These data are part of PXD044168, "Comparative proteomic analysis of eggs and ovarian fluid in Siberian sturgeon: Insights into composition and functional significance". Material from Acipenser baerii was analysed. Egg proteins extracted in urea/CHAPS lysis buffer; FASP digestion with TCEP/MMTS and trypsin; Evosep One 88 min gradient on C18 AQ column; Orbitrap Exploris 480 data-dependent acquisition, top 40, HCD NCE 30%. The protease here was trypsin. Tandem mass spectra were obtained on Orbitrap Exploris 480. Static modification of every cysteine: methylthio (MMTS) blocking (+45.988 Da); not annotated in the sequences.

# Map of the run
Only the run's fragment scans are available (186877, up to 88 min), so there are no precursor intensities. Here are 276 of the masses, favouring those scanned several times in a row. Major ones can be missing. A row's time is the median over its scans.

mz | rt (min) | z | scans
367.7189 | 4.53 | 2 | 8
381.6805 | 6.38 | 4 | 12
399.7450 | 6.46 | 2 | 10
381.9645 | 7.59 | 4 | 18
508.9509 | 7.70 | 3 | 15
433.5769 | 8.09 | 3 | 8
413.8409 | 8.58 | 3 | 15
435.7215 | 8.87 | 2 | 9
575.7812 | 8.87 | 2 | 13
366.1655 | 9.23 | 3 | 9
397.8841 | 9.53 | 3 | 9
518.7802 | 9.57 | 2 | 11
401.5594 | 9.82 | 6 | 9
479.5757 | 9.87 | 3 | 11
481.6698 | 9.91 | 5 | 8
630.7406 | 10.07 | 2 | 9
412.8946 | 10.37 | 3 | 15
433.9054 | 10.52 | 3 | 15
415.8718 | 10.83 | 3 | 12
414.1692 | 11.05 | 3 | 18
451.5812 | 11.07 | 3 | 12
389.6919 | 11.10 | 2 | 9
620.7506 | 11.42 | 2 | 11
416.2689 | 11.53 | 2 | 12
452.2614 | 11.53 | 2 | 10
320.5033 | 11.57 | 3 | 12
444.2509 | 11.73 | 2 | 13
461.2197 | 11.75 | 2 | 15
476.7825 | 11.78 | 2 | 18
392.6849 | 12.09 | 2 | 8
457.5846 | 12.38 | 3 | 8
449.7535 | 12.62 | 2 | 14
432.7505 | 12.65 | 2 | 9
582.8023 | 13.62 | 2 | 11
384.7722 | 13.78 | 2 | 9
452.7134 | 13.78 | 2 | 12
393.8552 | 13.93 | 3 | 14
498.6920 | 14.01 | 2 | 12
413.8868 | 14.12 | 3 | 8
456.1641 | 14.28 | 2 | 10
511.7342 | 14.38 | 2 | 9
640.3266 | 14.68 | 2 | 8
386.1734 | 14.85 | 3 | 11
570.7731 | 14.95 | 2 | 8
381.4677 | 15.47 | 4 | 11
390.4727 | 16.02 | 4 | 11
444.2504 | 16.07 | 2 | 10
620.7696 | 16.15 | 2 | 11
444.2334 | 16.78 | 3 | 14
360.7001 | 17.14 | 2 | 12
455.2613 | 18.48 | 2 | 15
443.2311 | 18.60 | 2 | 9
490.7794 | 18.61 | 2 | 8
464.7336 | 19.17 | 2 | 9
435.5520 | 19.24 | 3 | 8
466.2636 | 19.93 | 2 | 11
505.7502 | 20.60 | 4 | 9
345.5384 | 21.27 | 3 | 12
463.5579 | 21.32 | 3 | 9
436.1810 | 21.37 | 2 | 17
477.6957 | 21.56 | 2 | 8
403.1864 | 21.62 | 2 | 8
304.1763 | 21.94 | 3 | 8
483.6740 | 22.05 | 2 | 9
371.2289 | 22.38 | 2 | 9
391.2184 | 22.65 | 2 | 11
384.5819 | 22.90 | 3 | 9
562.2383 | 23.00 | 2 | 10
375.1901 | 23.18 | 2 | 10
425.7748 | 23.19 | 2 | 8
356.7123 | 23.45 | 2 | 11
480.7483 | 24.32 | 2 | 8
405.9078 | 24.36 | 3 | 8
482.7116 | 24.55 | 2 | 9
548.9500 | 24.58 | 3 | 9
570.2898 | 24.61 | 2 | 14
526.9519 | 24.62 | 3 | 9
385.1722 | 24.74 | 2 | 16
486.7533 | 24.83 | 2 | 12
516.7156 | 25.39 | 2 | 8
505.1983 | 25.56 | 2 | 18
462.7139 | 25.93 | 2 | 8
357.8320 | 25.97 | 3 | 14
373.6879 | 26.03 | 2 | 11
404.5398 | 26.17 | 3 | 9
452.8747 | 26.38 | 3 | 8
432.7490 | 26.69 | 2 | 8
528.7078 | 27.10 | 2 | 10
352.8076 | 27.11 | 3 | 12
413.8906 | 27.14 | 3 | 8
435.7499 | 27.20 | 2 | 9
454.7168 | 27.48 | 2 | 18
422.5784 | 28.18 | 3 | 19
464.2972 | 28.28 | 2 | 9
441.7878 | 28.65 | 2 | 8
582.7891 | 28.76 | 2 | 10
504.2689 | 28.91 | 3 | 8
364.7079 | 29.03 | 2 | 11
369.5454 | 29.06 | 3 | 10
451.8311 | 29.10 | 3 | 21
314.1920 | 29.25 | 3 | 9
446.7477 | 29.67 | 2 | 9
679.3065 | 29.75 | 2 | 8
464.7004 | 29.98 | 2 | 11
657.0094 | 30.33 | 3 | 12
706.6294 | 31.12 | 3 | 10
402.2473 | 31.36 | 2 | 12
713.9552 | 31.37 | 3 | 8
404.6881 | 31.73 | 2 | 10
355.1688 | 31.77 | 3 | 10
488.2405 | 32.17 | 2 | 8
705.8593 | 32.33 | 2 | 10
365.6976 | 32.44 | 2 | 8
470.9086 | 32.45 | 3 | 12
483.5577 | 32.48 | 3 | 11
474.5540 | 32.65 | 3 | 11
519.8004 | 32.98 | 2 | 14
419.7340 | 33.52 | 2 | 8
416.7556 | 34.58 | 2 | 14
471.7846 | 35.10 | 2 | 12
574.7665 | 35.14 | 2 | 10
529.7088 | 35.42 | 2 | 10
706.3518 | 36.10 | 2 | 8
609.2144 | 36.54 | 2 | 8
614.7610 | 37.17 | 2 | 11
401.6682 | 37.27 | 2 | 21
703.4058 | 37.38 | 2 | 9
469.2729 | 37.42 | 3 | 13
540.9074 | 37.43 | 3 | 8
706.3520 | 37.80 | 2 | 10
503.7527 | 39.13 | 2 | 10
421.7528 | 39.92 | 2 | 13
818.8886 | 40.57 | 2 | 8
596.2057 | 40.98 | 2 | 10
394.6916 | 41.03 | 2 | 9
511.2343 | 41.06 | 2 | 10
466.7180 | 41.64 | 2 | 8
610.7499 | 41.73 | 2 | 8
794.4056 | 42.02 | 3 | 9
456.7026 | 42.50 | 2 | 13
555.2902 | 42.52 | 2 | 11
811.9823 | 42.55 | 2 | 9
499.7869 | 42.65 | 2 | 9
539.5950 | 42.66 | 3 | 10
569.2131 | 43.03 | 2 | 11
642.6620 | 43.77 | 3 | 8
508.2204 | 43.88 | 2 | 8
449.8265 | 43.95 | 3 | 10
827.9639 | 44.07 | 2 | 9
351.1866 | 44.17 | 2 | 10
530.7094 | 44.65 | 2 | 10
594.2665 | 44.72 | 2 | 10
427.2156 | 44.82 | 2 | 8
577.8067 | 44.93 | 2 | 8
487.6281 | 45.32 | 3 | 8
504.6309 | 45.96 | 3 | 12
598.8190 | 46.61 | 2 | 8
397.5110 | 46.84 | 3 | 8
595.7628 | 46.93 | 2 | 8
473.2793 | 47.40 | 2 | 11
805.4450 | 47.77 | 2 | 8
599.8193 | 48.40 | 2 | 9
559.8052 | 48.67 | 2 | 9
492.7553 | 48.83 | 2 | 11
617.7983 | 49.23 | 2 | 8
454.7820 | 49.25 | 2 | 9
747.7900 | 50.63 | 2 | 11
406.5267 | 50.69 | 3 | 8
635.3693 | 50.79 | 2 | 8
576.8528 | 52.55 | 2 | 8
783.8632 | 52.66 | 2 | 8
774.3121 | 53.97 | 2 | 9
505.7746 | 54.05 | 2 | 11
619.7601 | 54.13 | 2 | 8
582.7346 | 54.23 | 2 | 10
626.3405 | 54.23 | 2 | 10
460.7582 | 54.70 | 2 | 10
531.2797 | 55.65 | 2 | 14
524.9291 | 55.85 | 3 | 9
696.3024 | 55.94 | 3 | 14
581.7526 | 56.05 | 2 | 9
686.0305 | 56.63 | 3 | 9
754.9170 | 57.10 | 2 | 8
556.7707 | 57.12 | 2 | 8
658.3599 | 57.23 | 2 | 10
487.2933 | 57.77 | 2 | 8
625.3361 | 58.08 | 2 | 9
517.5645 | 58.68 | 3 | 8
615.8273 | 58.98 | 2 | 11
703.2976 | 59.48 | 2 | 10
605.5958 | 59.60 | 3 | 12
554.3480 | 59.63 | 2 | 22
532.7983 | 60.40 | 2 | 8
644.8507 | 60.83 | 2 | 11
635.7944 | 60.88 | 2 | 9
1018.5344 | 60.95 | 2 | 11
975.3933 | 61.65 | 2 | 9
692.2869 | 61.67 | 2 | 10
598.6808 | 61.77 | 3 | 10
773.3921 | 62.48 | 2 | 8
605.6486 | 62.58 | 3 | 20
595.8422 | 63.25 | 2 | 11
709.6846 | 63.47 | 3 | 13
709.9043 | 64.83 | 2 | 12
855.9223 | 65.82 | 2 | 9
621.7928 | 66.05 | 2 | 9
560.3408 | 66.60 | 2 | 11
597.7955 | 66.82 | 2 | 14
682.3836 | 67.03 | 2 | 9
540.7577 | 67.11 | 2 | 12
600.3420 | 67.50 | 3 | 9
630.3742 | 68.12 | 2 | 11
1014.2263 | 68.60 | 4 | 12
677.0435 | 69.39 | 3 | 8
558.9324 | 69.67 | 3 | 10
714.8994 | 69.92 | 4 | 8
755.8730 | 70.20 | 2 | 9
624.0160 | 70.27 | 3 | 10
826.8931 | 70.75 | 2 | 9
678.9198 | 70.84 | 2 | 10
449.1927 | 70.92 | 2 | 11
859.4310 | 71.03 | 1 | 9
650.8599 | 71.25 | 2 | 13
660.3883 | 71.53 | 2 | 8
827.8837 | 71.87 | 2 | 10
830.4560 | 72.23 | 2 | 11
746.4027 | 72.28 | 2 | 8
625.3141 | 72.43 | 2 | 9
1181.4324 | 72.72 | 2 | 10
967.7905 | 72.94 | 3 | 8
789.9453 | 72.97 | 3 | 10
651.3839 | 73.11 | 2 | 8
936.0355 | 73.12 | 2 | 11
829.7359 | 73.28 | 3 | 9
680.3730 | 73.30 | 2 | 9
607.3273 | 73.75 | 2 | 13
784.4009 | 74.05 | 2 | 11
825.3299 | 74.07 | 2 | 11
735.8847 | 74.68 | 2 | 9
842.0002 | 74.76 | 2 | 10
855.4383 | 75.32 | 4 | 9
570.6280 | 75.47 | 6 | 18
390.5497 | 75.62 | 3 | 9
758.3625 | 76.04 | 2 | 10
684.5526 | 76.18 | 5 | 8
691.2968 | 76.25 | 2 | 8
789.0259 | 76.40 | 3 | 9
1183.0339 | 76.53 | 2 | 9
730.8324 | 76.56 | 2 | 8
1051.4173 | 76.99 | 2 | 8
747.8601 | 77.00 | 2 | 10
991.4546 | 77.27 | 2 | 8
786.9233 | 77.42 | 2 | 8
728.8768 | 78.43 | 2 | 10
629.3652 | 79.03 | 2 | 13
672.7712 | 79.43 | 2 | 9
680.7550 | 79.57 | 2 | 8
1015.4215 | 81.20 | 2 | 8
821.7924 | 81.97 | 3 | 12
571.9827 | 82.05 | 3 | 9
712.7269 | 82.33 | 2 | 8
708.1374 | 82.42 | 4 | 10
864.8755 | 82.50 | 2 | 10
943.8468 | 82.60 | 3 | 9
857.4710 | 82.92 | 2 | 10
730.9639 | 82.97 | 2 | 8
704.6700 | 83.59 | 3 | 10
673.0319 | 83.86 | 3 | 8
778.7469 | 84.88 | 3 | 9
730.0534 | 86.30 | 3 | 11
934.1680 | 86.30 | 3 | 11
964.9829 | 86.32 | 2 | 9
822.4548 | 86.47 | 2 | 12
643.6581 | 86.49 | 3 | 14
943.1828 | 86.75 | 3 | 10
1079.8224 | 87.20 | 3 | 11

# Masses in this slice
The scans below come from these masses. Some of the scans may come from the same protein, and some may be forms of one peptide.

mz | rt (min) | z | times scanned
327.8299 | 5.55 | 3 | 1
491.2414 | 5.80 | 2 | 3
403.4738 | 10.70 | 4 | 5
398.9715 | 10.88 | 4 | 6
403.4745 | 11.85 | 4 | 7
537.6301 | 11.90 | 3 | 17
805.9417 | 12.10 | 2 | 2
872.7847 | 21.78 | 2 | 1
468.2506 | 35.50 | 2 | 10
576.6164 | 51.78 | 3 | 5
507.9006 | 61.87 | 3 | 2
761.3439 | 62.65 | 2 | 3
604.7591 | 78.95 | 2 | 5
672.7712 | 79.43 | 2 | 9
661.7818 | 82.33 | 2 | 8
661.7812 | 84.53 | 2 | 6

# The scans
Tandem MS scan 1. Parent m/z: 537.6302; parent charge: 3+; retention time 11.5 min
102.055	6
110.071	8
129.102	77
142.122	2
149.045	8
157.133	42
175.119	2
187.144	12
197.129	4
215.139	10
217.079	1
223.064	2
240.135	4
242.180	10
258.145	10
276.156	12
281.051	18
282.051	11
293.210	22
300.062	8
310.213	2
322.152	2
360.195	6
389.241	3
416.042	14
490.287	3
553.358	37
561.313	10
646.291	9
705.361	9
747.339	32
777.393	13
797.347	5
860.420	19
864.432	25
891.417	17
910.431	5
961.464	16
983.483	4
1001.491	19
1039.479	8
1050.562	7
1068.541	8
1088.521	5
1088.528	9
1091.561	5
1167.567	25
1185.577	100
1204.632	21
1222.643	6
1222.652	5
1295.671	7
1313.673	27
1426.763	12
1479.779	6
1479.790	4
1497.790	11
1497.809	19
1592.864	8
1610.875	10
Peak identities: 1185.577 is y11 | 129.102 is y1-18 | 157.133 is a2 | 1313.673 is y12 | 1167.567 is y11-18 | 864.432 is y8 | 1204.632 is b12-18 | 1001.491 is y9 | 777.393 is y7 | 187.144 is int. TI-28 | 1426.763 is y13 | 276.156 is y2 | 1497.790 is y14 | 258.145 is y2-18 | 215.139 is int. TI | 1610.875 is parent | 110.071 is imm H | 1050.562 is b10 | 1295.671 is y12-18 | 1222.643 is b12 | 1479.779 is y14-18 | 102.055 is imm E | 1088.521 is y10 | 197.129 is int. TI-18 | 983.483 is y9-18 | 490.287 is y4 | 389.241 is y3 | 322.152 is int. PSH
Top hit: IALKPSHSSEATIEK (prob. 0.99)
Source protein: Vitellogenin (E1AW13, Acipenser baerii)

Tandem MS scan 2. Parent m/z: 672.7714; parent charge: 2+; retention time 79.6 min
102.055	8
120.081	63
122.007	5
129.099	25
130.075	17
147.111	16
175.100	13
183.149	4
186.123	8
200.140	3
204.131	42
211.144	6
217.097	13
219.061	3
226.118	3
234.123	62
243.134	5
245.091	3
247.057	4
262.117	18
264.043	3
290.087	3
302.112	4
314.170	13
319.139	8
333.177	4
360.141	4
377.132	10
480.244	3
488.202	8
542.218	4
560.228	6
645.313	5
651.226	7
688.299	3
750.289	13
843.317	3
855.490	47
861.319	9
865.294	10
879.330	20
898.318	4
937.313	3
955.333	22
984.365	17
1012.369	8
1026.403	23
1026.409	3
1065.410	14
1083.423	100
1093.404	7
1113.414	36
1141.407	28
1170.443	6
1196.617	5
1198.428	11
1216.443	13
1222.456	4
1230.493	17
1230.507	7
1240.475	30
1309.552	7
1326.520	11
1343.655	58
Peak identities: 1083.423 is y9 | 120.081 is imm F | 234.123 is a2 | 204.131 is y2 | 1113.414 is a9 | 1141.407 is b9 | 1026.403 is y8 | 879.330 is y7 | 262.117 is b2 | 984.365 is a8 | 1230.493 is y10 | 147.111 is y1 | 1065.410 is y9-18 | 1198.428 is b10 | 865.294 is b7 | 861.319 is y7-18 | 319.139 is b3 | 102.055 is imm E | 1012.369 is b8 | 186.123 is y2-18 | 333.177 is y3 | 542.218 is y9^2+ | 302.112 is b3-17 | 245.091 is b2-17 | 480.244 is y4
Top hit: NFGFEVCFEGK and a sodium ion in place of a proton (+21.982 Da), position not fixed by the fragments (prob. 0.90)
Source protein: Vitellogenin (E1AW13, Acipenser baerii)

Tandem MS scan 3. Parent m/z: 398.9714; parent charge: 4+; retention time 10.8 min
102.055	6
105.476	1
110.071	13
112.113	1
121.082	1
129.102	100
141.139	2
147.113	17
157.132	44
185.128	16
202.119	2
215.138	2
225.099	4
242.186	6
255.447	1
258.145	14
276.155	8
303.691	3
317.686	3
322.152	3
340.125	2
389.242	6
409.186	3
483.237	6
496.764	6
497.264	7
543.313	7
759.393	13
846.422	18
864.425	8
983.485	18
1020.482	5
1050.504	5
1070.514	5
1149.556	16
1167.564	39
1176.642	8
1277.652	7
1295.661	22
Against scan 1, this peptide measures about 18.01 Da lighter. The peaks in common include that scan's y2 and y3. Moved by the same mass: scan 1's y7 to 759.393, y8 to 846.422, y9 to 983.485, y10 to 1070.514, y11 to 1167.564.
Peak identities: 129.102 is y1-18 | 157.132 is a2 | 1167.564 is y11 | 1295.661 is y12 | 846.422 is y8 | 983.485 is y9 | 147.113 is y1 | 1149.556 is y11-18 | 185.128 is b2 | 258.145 is y2-18 | 110.071 is imm H | 759.393 is y7 | 276.155 is y2 | 543.313 is y5 | 1277.652 is y12-18 | 483.237 is y9-18^2+ | 102.055 is imm E | 242.186 is int. LK | 389.242 is y3 | 1070.514 is y10 | 225.099 is int. SH | 409.186 is int. PSHS | 322.152 is int. PSH
Top hit: IALKPSHSSEAT[-18.0106]IEK (prob. 0.65); IALKPSHSSE[-18.0106]ATIEK (prob. 0.10); IALKPSHSS[-18.0106]EATIEK (prob. 0.10)
These differ only in where the modification sits.
Source protein: Vitellogenin (E1AW13, Acipenser baerii)

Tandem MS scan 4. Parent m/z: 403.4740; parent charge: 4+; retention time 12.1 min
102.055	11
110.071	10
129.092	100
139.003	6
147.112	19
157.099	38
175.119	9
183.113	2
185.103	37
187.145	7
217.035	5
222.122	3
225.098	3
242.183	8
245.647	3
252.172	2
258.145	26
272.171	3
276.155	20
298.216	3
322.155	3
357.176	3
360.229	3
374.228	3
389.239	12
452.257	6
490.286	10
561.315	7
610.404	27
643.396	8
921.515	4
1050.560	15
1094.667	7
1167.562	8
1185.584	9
Same neutral mass as scan 1, in a different charge state. The peaks in common include scan 1's b10, y2, y3, y4 and y11.
Peak identities: 258.145 is y2-18 | 276.155 is y2 | 147.112 is y1 | 1050.560 is b10 | 389.239 is y3 | 102.055 is imm E | 490.286 is y4 | 110.071 is imm H | 1185.584 is y11 | 1167.562 is y11-18 | 561.315 is y5 | 452.257 is b9-18^2+ | 921.515 is b9 | 245.647 is y4^2+ | 374.228 is b7^2+ | 225.098 is int. SH | 298.216 is b3
Top hit: IALKPSHSSEATIEK (prob. 0.99)
Source protein: Vitellogenin (E1AW13, Acipenser baerii)

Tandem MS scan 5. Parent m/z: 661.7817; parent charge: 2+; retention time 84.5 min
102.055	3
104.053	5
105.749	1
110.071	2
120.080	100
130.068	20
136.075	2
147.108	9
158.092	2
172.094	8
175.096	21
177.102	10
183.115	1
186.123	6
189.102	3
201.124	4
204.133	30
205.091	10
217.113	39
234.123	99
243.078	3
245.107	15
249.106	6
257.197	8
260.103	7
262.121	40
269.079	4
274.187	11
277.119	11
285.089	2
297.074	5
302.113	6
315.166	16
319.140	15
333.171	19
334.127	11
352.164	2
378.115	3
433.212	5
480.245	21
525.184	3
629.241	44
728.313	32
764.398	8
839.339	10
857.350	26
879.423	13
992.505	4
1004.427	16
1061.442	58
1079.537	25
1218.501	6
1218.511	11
Against scan 2, the neutral mass is about 21.98 Da lighter. Shared peaks include that scan's b2, b3, y2, y3 and y4. Moved by the same mass: scan 2's y7 to 857.350, y8 to 1004.427, y9 to 1061.442.
Peak identities: 120.080 is imm F | 234.123 is a2 | 1061.442 is y9 | 629.241 is y5 | 262.121 is b2 | 728.313 is y6 | 204.133 is y2 | 857.350 is y7 | 480.245 is y4 | 333.171 is y3 | 1004.427 is y8 | 315.166 is y3-18 | 319.140 is b3 | 277.119 is int. FE | 839.339 is y7-18 | 302.113 is b3-17 | 186.123 is y2-18 | 297.074 is int. CF | 269.079 is int. CF-28 | 525.184 is int. FEVC | 378.115 is int. EVC | 102.055 is imm E | 352.164 is int. FGF
Top hit: NFGFEVCFEGK (prob. 0.99)
Source protein: Vitellogenin (E1AW13, Acipenser baerii)

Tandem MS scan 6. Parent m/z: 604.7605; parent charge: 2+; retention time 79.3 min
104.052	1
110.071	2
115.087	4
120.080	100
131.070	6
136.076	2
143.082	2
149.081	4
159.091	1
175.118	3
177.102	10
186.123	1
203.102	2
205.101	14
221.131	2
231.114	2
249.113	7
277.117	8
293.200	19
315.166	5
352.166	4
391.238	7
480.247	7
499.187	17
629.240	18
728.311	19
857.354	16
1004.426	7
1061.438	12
Compared with scan 5, the neutral mass is about 114.04 Da lighter. Shared peaks include scan 5's y4, y5, y6, y7, y8 and y9. Moved by the same mass: scan 5's b3 to 205.101 (b2 here).
Peak identities: 120.080 is imm F | 728.311 is y6 | 629.240 is y5 | 857.354 is y7 | 205.101 is b2 | 1061.438 is y9 | 177.102 is a2 | 277.117 is int. FE | 480.247 is y4 | 1004.426 is y8 | 315.166 is y3-18 | 352.166 is b3 | 186.123 is y2-18
Top hit: FGFEVCFEGK (prob. 0.99)
Source protein: Vitellogenin (E1AW13, Acipenser baerii)

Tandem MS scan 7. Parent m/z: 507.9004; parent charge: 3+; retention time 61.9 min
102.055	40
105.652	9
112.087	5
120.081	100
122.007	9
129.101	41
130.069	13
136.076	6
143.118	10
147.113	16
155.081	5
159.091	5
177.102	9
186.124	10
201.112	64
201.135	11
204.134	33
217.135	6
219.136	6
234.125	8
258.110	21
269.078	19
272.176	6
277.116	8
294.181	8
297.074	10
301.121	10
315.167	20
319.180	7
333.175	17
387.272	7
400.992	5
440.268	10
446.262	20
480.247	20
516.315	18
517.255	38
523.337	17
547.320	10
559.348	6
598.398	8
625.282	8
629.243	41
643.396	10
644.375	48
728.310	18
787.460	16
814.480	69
Compared with scan 5, this peptide measures about 199.13 Da heavier. Recurring here: scan 5's y2, y3, y4, y5 and y6.
Peak identities: 120.081 is imm F | 129.101 is y1-18 | 629.243 is y5 | 102.055 is imm E | 204.134 is y2 | 315.167 is y3-18 | 480.247 is y4 | 728.310 is y6 | 333.175 is y3 | 147.113 is y1 | 186.124 is y2-18
Top hit: AKNFGFEVCFEGK (prob. 0.99)
Source protein: Vitellogenin (E1AW13, Acipenser baerii)
Probable second peptide in the scan: AEGLQEVLR [z=2] - 258.110 is b3 | 387.272 is y3 | 516.315 is y4 | 644.375 is y5 | 814.480 is y7

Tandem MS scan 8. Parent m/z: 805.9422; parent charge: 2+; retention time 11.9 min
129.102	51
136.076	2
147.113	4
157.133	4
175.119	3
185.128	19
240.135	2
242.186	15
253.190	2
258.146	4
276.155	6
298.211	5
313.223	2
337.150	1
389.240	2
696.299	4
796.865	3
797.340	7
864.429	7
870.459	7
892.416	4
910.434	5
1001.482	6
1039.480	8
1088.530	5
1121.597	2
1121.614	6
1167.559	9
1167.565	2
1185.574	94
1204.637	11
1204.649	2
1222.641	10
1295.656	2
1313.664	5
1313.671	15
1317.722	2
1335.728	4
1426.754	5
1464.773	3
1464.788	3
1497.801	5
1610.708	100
Same neutral mass as scan 1, in a different charge state and at about the same time. Shared peaks include that scan's y3, y8, y9, y10, y11, y12, y13 and y14.
Peak identities: 1185.574 is y11 | 129.102 is y1-18 | 185.128 is b2 | 242.186 is int. LK | 1313.671 is y12 | 1204.637 is b12-18 | 1222.641 is b12 | 864.429 is y8 | 276.155 is y2 | 1001.482 is y9 | 298.211 is b3 | 1426.754 is y13 | 1497.801 is y14 | 1088.530 is y10 | 258.146 is y2-18 | 157.133 is a2 | 1335.728 is b13 | 147.113 is y1 | 1464.773 is b14 | 1167.565 is y11-18 | 1121.597 is b11 | 313.223 is int. ALK | 1317.722 is b13-18 | 389.240 is y3 | 1295.656 is y12-18
Top hit: IALKPSHSSEATIEK (prob. 0.99)
Source protein: Vitellogenin (E1AW13, Acipenser baerii)

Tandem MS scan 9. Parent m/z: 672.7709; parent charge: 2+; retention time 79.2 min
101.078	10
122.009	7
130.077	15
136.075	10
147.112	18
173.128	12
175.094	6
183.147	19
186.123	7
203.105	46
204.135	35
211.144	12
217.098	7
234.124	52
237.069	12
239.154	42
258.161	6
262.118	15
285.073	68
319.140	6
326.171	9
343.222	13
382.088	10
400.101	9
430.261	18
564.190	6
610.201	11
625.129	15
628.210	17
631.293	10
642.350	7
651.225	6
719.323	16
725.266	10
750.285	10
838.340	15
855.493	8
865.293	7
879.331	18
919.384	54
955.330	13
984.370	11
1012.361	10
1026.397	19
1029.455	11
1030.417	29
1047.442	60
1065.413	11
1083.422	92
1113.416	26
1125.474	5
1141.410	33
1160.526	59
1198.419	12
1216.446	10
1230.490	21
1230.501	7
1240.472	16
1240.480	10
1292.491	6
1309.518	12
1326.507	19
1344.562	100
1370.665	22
Same precursor as scan 2 and at about the same time. A modification may sit on another residue here, which would move the fragments between the two sites. Shared peaks include that scan's b9, b10, y1, y2, y7, y8, y9 and y10.
Peak identities: 1083.422 is y9 | 234.124 is a2 | 204.135 is y2 | 1141.410 is b9 | 1113.416 is a9 | 1230.490 is y10 | 1026.397 is y8 | 147.112 is y1 | 879.331 is y7 | 262.118 is b2 | 1198.419 is b10 | 1065.413 is y9-18 | 750.285 is y6 | 186.123 is y2-18 | 651.225 is y5 | 319.140 is b3
Top hit: NFGFEVCFEGK, carrying a sodium ion in place of a proton (+21.982 Da) at an undetermined site (prob. 0.90)
Source protein: Vitellogenin (E1AW13, Acipenser baerii)

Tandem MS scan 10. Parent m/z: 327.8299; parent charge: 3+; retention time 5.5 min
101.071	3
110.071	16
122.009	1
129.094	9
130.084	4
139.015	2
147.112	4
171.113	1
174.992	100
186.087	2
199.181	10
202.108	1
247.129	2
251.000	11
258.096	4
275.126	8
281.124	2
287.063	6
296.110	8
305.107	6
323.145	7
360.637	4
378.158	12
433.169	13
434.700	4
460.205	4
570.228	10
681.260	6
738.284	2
Peak identities: 110.071 is imm H | 433.169 is y3 | 378.158 is y6^2+ | 570.228 is y4 | 199.181 is a2 | 296.110 is y2 | 323.145 is int. GQH | 681.260 is y5-17 | 460.205 is int. GQHH | 434.700 is y7^2+ | 130.084 is y1-17 | 147.112 is y1 | 101.071 is imm Q | 738.284 is y6-17
Top hit: IIGQHHCK (prob. 0.99)
Source protein: Vitellogenin (E1AW13, Acipenser baerii)

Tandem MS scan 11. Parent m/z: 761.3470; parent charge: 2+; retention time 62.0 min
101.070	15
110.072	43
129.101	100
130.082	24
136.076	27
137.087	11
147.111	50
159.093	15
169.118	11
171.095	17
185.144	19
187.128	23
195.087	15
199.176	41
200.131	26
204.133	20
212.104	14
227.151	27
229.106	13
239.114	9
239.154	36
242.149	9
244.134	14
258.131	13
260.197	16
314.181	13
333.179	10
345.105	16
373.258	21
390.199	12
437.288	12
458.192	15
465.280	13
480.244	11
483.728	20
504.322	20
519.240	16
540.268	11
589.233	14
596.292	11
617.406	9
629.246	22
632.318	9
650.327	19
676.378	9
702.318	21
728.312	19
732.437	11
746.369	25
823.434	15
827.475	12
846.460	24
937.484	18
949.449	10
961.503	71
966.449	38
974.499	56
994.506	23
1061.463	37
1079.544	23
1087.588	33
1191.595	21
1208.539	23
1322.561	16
The same neutral mass as scan 7, at another charge and at about the same time. The peaks in common include that scan's y1, y2, y3, y4, y5 and y6.
Peak identities: 129.101 is y1-18 | 147.111 is y1 | 1061.463 is y9 | 629.246 is y5 | 204.133 is y2 | 728.312 is y6 | 1322.561 is y11 | 314.181 is b3 | 480.244 is y4 | 333.179 is y3
Top hit: AKNFGFEVCFEGK (prob. 0.90)
Source protein: Vitellogenin (E1AW13, Acipenser baerii)
Probable second peptide in the scan: IITHPNFNGNTLDNDIMLIK [z=3] - 260.197 is y2 | 465.280 is b4 | 504.322 is y4 | 617.406 is y5 | 676.378 is b6 | 732.437 is y6 | 937.484 is b8 | 961.503 is y8 | 994.506 is b9

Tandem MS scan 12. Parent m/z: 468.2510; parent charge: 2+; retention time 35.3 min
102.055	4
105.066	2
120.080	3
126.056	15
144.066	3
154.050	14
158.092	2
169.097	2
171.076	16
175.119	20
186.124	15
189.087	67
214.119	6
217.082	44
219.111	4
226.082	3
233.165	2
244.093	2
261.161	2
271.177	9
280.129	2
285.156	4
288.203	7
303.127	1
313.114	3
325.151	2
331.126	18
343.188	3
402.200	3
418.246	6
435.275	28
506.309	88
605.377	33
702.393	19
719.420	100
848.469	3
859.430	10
Peak identities: 719.420 is y6 | 506.309 is y4 | 189.087 is a2 | 217.082 is b2 | 605.377 is y5 | 435.275 is y3 | 175.119 is y1 | 702.393 is y6-17 | 331.126 is b3 | 186.124 is int. NV-28 | 271.177 is y2-17 | 288.203 is y2 | 214.119 is int. NV | 418.246 is y3-17 | 102.055 is imm E | 219.111 is int. AF | 285.156 is int. NVA | 120.080 is imm F | 226.082 is int. EN-18 | 848.469 is y7 | 313.114 is b3-18 | 244.093 is int. EN | 158.092 is y1-17 | 233.165 is int. FL-28 | 261.161 is int. FL | 303.127 is a3
Top hit: SENVAFLR (prob. 0.99)
Source protein: Vitellogenin (E1AW13, Acipenser baerii)

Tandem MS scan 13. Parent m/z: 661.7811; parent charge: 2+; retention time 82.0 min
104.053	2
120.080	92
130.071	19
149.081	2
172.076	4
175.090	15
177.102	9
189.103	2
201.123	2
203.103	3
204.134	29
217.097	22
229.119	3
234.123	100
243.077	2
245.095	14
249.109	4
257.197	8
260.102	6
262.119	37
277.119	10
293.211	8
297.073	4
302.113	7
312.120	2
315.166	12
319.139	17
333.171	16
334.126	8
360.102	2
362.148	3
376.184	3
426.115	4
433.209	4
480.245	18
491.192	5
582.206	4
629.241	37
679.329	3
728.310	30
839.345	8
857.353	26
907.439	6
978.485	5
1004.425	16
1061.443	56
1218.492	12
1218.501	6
The same precursor as scan 5, but 2 min earlier. Shared peaks include scan 5's b3, y2, y4, y5, y6, y7, y8 and y9.
Peak identities: 234.123 is a2 | 120.080 is imm F | 1061.443 is y9 | 629.241 is y5 | 262.119 is b2 | 728.310 is y6 | 204.134 is y2 | 857.353 is y7 | 480.245 is y4 | 319.139 is b3 | 1004.425 is y8 | 245.095 is b2-17 | 315.166 is y3-18 | 277.119 is int. FE | 839.345 is y7-18 | 302.113 is b3-17 | 433.209 is int. GFEV | 426.115 is int. CFE | 297.073 is int. CF | 229.119 is int. EV | 376.184 is int. FEV | 201.123 is int. EV-28
Top hit: NFGFEVCFEGK (prob. 0.99)
Source protein: Vitellogenin (E1AW13, Acipenser baerii)

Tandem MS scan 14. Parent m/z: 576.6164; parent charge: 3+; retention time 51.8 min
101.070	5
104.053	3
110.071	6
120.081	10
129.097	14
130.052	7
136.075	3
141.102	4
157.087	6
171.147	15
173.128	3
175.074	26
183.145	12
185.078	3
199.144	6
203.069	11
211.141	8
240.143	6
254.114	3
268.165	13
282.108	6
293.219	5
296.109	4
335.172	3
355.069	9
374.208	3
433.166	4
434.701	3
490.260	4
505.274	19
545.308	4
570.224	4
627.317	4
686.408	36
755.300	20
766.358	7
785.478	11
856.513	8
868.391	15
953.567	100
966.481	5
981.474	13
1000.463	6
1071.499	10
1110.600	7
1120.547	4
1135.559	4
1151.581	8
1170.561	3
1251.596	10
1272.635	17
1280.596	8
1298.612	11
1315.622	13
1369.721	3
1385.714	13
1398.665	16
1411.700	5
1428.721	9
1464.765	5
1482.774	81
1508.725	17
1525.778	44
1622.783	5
Relative to scan 10, this peptide measures about 746.36 Da heavier. Recurring here: scan 10's y2, y3, y4 and y7^2+.
Peak identities: 1525.778 is y12 | 175.074 is a2 | 755.300 is y6 | 1508.725 is y12-17 | 868.391 is y7 | 981.474 is y8 | 1315.622 is y10 | 1298.612 is y10-17 | 203.069 is b2 | 1428.721 is y11 | 282.108 is b3-18 | 110.071 is imm H | 101.070 is imm Q | 1411.700 is y11-17 | 570.224 is y4 | 1135.559 is y9-17 | 433.166 is y3 | 545.308 is int. PLYK[+43.0058] | 296.109 is y2 | 136.075 is imm Y | 434.701 is y7^2+ | 374.208 is int. PLY
Top hit: DSPLYK[+43.0058]IIGQHHCK (prob. 0.75)
Source protein: Vitellogenin (E1AW13, Acipenser baerii), if the peptide is right

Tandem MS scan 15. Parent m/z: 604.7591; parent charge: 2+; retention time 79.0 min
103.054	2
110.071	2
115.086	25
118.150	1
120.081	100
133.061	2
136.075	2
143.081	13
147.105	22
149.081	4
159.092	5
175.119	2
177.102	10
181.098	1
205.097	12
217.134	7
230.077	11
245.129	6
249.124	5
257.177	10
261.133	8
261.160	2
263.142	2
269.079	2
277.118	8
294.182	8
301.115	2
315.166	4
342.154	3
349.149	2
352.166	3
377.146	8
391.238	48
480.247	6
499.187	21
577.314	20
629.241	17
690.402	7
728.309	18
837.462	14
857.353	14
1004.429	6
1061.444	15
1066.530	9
Same precursor as scan 6 and at about the same time. Recurring here: scan 6's b2, b3, y4, y5, y6, y7, y8 and y9.
Peak identities: 120.081 is imm F | 728.309 is y6 | 629.241 is y5 | 1061.444 is y9 | 857.353 is y7 | 205.097 is b2 | 177.102 is a2 | 277.118 is int. FE | 1004.429 is y8 | 480.247 is y4 | 249.124 is int. FE-28 | 315.166 is y3-18 | 352.166 is b3
Top hit: FGFEVCFEGK (prob. 0.99)
Source protein: Vitellogenin (E1AW13, Acipenser baerii)

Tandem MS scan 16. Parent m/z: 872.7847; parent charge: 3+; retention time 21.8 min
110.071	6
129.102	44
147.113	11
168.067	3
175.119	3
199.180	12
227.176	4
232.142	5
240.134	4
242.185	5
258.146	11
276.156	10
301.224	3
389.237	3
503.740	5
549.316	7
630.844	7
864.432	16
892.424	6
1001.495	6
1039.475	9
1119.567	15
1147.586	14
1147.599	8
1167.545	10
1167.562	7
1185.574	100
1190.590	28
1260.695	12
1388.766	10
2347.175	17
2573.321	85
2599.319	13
Against scan 8, the neutral mass is about 1005.46 Da heavier. Recurring here: that scan's y1, y2, y3, y8, y9 and y11. Moved by the same mass: that scan's b2 to 1190.590 (b10 here).
Peak identities: 1185.574 is y11 | 129.102 is y1-18 | 1190.590 is b10 | 864.432 is y8 | 1119.567 is b9 | 199.180 is a2 | 147.113 is y1 | 258.146 is y2-18 | 276.156 is y2 | 549.316 is b5 | 1167.562 is y11-18 | 1001.495 is y9 | 110.071 is imm H | 503.740 is b8^2+ | 242.185 is int. LK | 227.176 is b2 | 389.237 is y3
Top hit: IIGQHHCK[+43.0058]IALKPSHSSEATIEK (prob. 0.80); IIGQHHCKIALK[+43.0058]PSHSSEATIEK (prob. 0.05)
These differ only in where the modification sits.
Source protein: Vitellogenin (E1AW13, Acipenser baerii)

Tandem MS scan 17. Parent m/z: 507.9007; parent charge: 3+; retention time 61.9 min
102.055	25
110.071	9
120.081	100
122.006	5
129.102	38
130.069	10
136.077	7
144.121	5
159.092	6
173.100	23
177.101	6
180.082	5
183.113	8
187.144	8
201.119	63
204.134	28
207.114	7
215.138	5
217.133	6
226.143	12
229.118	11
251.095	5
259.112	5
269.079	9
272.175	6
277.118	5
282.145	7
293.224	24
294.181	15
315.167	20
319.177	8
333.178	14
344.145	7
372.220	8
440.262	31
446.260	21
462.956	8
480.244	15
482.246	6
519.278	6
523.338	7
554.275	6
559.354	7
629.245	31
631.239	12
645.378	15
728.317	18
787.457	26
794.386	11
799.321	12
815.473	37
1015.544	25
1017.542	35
The same neutral mass as scan 11, at another charge and at about the same time. The peaks in common include scan 11's y2, y3, y4, y5 and y6.
Peak identities: 120.081 is imm F | 129.102 is y1-18 | 629.245 is y5 | 204.134 is y2 | 102.055 is imm E | 315.167 is y3-18 | 728.317 is y6 | 480.244 is y4 | 333.178 is y3 | 794.386 is b7 | 183.113 is b2-17
Top hit: AKNFGFEVCFEGK (prob. 0.90)
Source protein: Vitellogenin (E1AW13, Acipenser baerii)

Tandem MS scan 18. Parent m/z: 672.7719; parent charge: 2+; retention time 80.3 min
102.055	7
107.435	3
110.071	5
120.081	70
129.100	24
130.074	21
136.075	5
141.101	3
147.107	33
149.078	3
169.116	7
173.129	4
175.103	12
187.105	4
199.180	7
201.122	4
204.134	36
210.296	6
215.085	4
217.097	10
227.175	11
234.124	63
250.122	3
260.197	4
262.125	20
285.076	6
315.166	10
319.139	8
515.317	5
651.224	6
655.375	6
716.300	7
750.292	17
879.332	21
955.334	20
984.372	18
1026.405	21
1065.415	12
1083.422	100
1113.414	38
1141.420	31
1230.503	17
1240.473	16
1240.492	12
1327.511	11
The same precursor as scan 2. A modification may sit on another residue here, which would move the fragments between the two sites. The peaks in common include scan 2's b3, b9, y2, y7, y8, y9 and y10.
Peak identities: 1083.422 is y9 | 120.081 is imm F | 234.124 is a2 | 1113.414 is a9 | 204.134 is y2 | 1141.420 is b9 | 1026.405 is y8 | 879.332 is y7 | 750.292 is y6 | 1230.503 is y10 | 1065.415 is y9-18 | 319.139 is b3 | 102.055 is imm E | 651.224 is y5 | 187.105 is y2-17
Top hit: NFGFEVCFEGK with a sodium ion in place of a proton (+21.982 Da) (unlocalised) (prob. 0.90)
Source protein: Vitellogenin (E1AW13, Acipenser baerii)

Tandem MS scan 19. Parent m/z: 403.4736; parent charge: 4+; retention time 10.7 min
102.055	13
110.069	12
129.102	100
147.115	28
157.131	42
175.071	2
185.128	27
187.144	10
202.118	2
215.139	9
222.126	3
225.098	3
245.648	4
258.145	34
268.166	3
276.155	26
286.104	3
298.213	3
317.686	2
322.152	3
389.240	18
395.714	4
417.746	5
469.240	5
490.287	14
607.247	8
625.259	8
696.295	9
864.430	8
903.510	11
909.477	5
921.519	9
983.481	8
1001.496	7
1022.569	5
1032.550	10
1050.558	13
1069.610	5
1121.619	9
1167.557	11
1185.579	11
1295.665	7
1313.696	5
The same precursor as scan 4. The peaks in common include that scan's b9, b10, y1, y2, y3, y4, y4^2+ and y11.
Peak identities: 129.102 is y1-18 | 157.131 is a2 | 258.145 is y2-18 | 147.115 is y1 | 185.128 is b2 | 276.155 is y2 | 389.240 is y3 | 490.287 is y4 | 1050.558 is b10 | 102.055 is imm E | 110.069 is imm H | 1167.557 is y11-18 | 1185.579 is y11 | 903.510 is b9-18 | 187.144 is int. TI-28 | 1032.550 is b10-18 | 215.139 is int. TI | 921.519 is b9 | 864.430 is y8 | 625.259 is int. PSHSSE | 983.481 is y9-18 | 1295.665 is y12-18 | 1001.496 is y9 | 1022.569 is a10 | 417.746 is b8^2+ | 245.648 is y4^2+ | 322.152 is int. PSH | 225.098 is int. SH | 298.213 is b3 | 175.071 is int. SS
Top hit: IALKPSHSSEATIEK (prob. 0.99)
Source protein: Vitellogenin (E1AW13, Acipenser baerii)

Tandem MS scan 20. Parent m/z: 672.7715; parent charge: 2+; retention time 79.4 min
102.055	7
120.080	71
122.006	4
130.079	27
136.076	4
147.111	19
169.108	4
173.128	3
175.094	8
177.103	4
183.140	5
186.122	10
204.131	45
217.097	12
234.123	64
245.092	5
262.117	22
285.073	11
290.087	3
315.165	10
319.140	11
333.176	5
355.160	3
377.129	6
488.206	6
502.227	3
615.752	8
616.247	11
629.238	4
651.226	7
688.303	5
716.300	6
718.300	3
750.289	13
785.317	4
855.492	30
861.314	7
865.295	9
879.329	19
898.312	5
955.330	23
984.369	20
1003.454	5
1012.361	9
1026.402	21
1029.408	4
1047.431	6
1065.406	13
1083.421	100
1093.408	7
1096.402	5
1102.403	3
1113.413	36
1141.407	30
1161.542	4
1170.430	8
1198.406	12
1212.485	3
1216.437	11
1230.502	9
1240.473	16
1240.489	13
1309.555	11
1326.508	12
The same precursor as scan 2 and at about the same time. Shared peaks include scan 2's b9, y1, y2, y3, y7, y8, y9 and y10.
Peak identities: 1083.421 is y9 | 120.080 is imm F | 234.123 is a2 | 204.131 is y2 | 1113.413 is a9 | 1141.407 is b9 | 262.117 is b2 | 1026.402 is y8 | 984.369 is a8 | 147.111 is y1 | 879.329 is y7 | 1065.406 is y9-18 | 319.140 is b3 | 186.122 is y2-18 | 315.165 is y3-18 | 1230.502 is y10 | 865.295 is b7 | 1012.361 is b8 | 615.752 is y10^2+ | 102.055 is imm E | 861.314 is y7-18 | 716.300 is b6 | 688.303 is a6 | 333.176 is y3 | 245.092 is b2-17 | 629.238 is y5 | 1212.485 is y10-18
Top hit: NFGFEVCFEGK and a sodium ion in place of a proton (+21.982 Da), position not fixed by the fragments (prob. 0.90)
Source protein: Vitellogenin (E1AW13, Acipenser baerii)

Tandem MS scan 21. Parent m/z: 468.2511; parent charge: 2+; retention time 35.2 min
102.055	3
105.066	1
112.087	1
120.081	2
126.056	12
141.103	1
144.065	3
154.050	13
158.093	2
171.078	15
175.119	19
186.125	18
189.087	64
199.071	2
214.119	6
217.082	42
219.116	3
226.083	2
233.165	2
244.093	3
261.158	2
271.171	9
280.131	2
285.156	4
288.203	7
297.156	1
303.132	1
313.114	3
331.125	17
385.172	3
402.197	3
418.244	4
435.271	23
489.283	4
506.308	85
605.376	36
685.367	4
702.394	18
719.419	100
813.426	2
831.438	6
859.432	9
Same precursor as scan 12 and at about the same time. Recurring here: scan 12's b2, b3, y1, y2, y3, y4, y5 and y6.
Peak identities: 719.419 is y6 | 506.308 is y4 | 189.087 is a2 | 217.082 is b2 | 605.376 is y5 | 435.271 is y3 | 175.119 is y1 | 702.394 is y6-17 | 186.125 is int. NV-28 | 331.125 is b3 | 288.203 is y2 | 214.119 is int. NV | 831.438 is y7-17 | 285.156 is int. NVA | 418.244 is y3-17 | 489.283 is y4-17 | 102.055 is imm E | 313.114 is b3-18 | 244.093 is int. EN | 120.081 is imm F | 226.083 is int. EN-18 | 199.071 is b2-18 | 233.165 is int. FL-28 | 158.093 is y1-17 | 261.158 is int. FL | 303.132 is a3 | 112.087 is imm R-17
Top hit: SENVAFLR (prob. 0.99)
Source protein: Vitellogenin (E1AW13, Acipenser baerii)

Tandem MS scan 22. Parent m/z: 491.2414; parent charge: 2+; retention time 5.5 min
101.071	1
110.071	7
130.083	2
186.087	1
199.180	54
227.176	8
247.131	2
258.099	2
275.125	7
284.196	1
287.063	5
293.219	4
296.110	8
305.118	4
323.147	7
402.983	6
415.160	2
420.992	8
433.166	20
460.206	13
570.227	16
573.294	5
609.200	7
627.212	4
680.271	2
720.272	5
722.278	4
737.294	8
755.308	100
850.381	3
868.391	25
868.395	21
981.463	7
The same neutral mass as scan 10, in a different charge state and at about the same time. Shared peaks include that scan's y2, y3 and y4.
Peak identities: 755.308 is y6 | 199.180 is a2 | 868.391 is y7 | 433.166 is y3 | 570.227 is y4 | 460.206 is int. GQHH | 227.176 is b2 | 296.110 is y2 | 110.071 is imm H | 323.147 is int. GQH | 275.125 is int. HH | 287.063 is int. HC | 415.160 is y3-18 | 247.131 is int. HH-28 | 284.196 is b3 | 101.071 is imm Q | 186.087 is int. GQ
Top hit: IIGQHHCK (prob. 0.99)
Source protein: Vitellogenin (E1AW13, Acipenser baerii)

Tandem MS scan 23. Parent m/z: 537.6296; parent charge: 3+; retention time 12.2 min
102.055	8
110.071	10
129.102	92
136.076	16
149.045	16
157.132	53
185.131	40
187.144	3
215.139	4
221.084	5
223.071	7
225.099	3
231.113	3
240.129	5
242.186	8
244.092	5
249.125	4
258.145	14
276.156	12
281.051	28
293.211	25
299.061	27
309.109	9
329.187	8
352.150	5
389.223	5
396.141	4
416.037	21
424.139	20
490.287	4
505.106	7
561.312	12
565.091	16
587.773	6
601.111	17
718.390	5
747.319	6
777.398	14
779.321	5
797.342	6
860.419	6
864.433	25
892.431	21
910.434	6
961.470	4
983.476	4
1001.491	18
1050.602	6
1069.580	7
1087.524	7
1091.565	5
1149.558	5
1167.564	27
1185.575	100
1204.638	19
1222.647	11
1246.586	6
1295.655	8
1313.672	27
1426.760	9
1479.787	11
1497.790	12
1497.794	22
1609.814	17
The same neutral mass as scan 4, at another charge and at about the same time. Shared peaks include that scan's y2, y4 and y11.
Peak identities: 1185.575 is y11 | 129.102 is y1-18 | 157.132 is a2 | 185.131 is b2 | 1313.672 is y12 | 1167.564 is y11-18 | 864.433 is y8 | 1204.638 is b12-18 | 1001.491 is y9 | 777.398 is y7 | 258.145 is y2-18 | 1497.790 is y14 | 276.156 is y2 | 1479.787 is y14-18 | 1222.647 is b12 | 110.071 is imm H | 1426.760 is y13 | 1295.655 is y12-18 | 242.186 is int. LK | 102.055 is imm E | 490.287 is y4 | 215.139 is int. TI | 983.476 is y9-18 | 187.144 is int. TI-28 | 225.099 is int. SH
Top hit: IALKPSHSSEATIEK (prob. 0.99)
Source protein: Vitellogenin (E1AW13, Acipenser baerii)

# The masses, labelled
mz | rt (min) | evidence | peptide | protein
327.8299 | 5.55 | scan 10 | IIGQHHCK | Vitellogenin (E1AW13)
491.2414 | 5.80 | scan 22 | IIGQHHCK | Vitellogenin (E1AW13)
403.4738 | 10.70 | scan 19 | IALKPSHSSEATIEK | Vitellogenin (E1AW13)
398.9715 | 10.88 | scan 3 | IALKPSHSSEAT[-18.0106]IEK (site uncertain) | Vitellogenin (E1AW13)
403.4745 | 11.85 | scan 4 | IALKPSHSSEATIEK | Vitellogenin (E1AW13)
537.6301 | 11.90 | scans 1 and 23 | IALKPSHSSEATIEK | Vitellogenin (E1AW13)
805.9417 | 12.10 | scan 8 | IALKPSHSSEATIEK | Vitellogenin (E1AW13)
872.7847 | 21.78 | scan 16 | IIGQHHCK[+43.0058]IALKPSHSSEATIEK (site uncertain) | Vitellogenin (E1AW13)
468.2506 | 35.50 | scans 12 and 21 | SENVAFLR | Vitellogenin (E1AW13)
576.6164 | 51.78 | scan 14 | DSPLYK[+43.0058]IIGQHHCK (uncertain) | Vitellogenin (E1AW13), if the peptide is right
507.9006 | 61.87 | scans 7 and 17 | AKNFGFEVCFEGK | Vitellogenin (E1AW13)
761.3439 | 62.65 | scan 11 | AKNFGFEVCFEGK | Vitellogenin (E1AW13)
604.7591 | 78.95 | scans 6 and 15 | FGFEVCFEGK | Vitellogenin (E1AW13)
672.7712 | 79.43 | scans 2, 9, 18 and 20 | NFGFEVCFEGK, carrying a sodium ion in place of a proton (+21.982 Da) at an undetermined site | Vitellogenin (E1AW13)
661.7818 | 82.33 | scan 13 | NFGFEVCFEGK | Vitellogenin (E1AW13)
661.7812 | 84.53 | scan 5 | NFGFEVCFEGK | Vitellogenin (E1AW13)

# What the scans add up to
- Scans 1, 2, 3, 4, 5, 6, 7, 8, 9, 10, 11, 12, 13, 15, 16, 17, 18, 19, 20, 21, 22 and 23: 7 peptides of Vitellogenin (E1AW13, Acipenser baerii). These scans cover residues 980-1000 and 1007-1029 of its 1669 residues. Scan 14 may belong here too.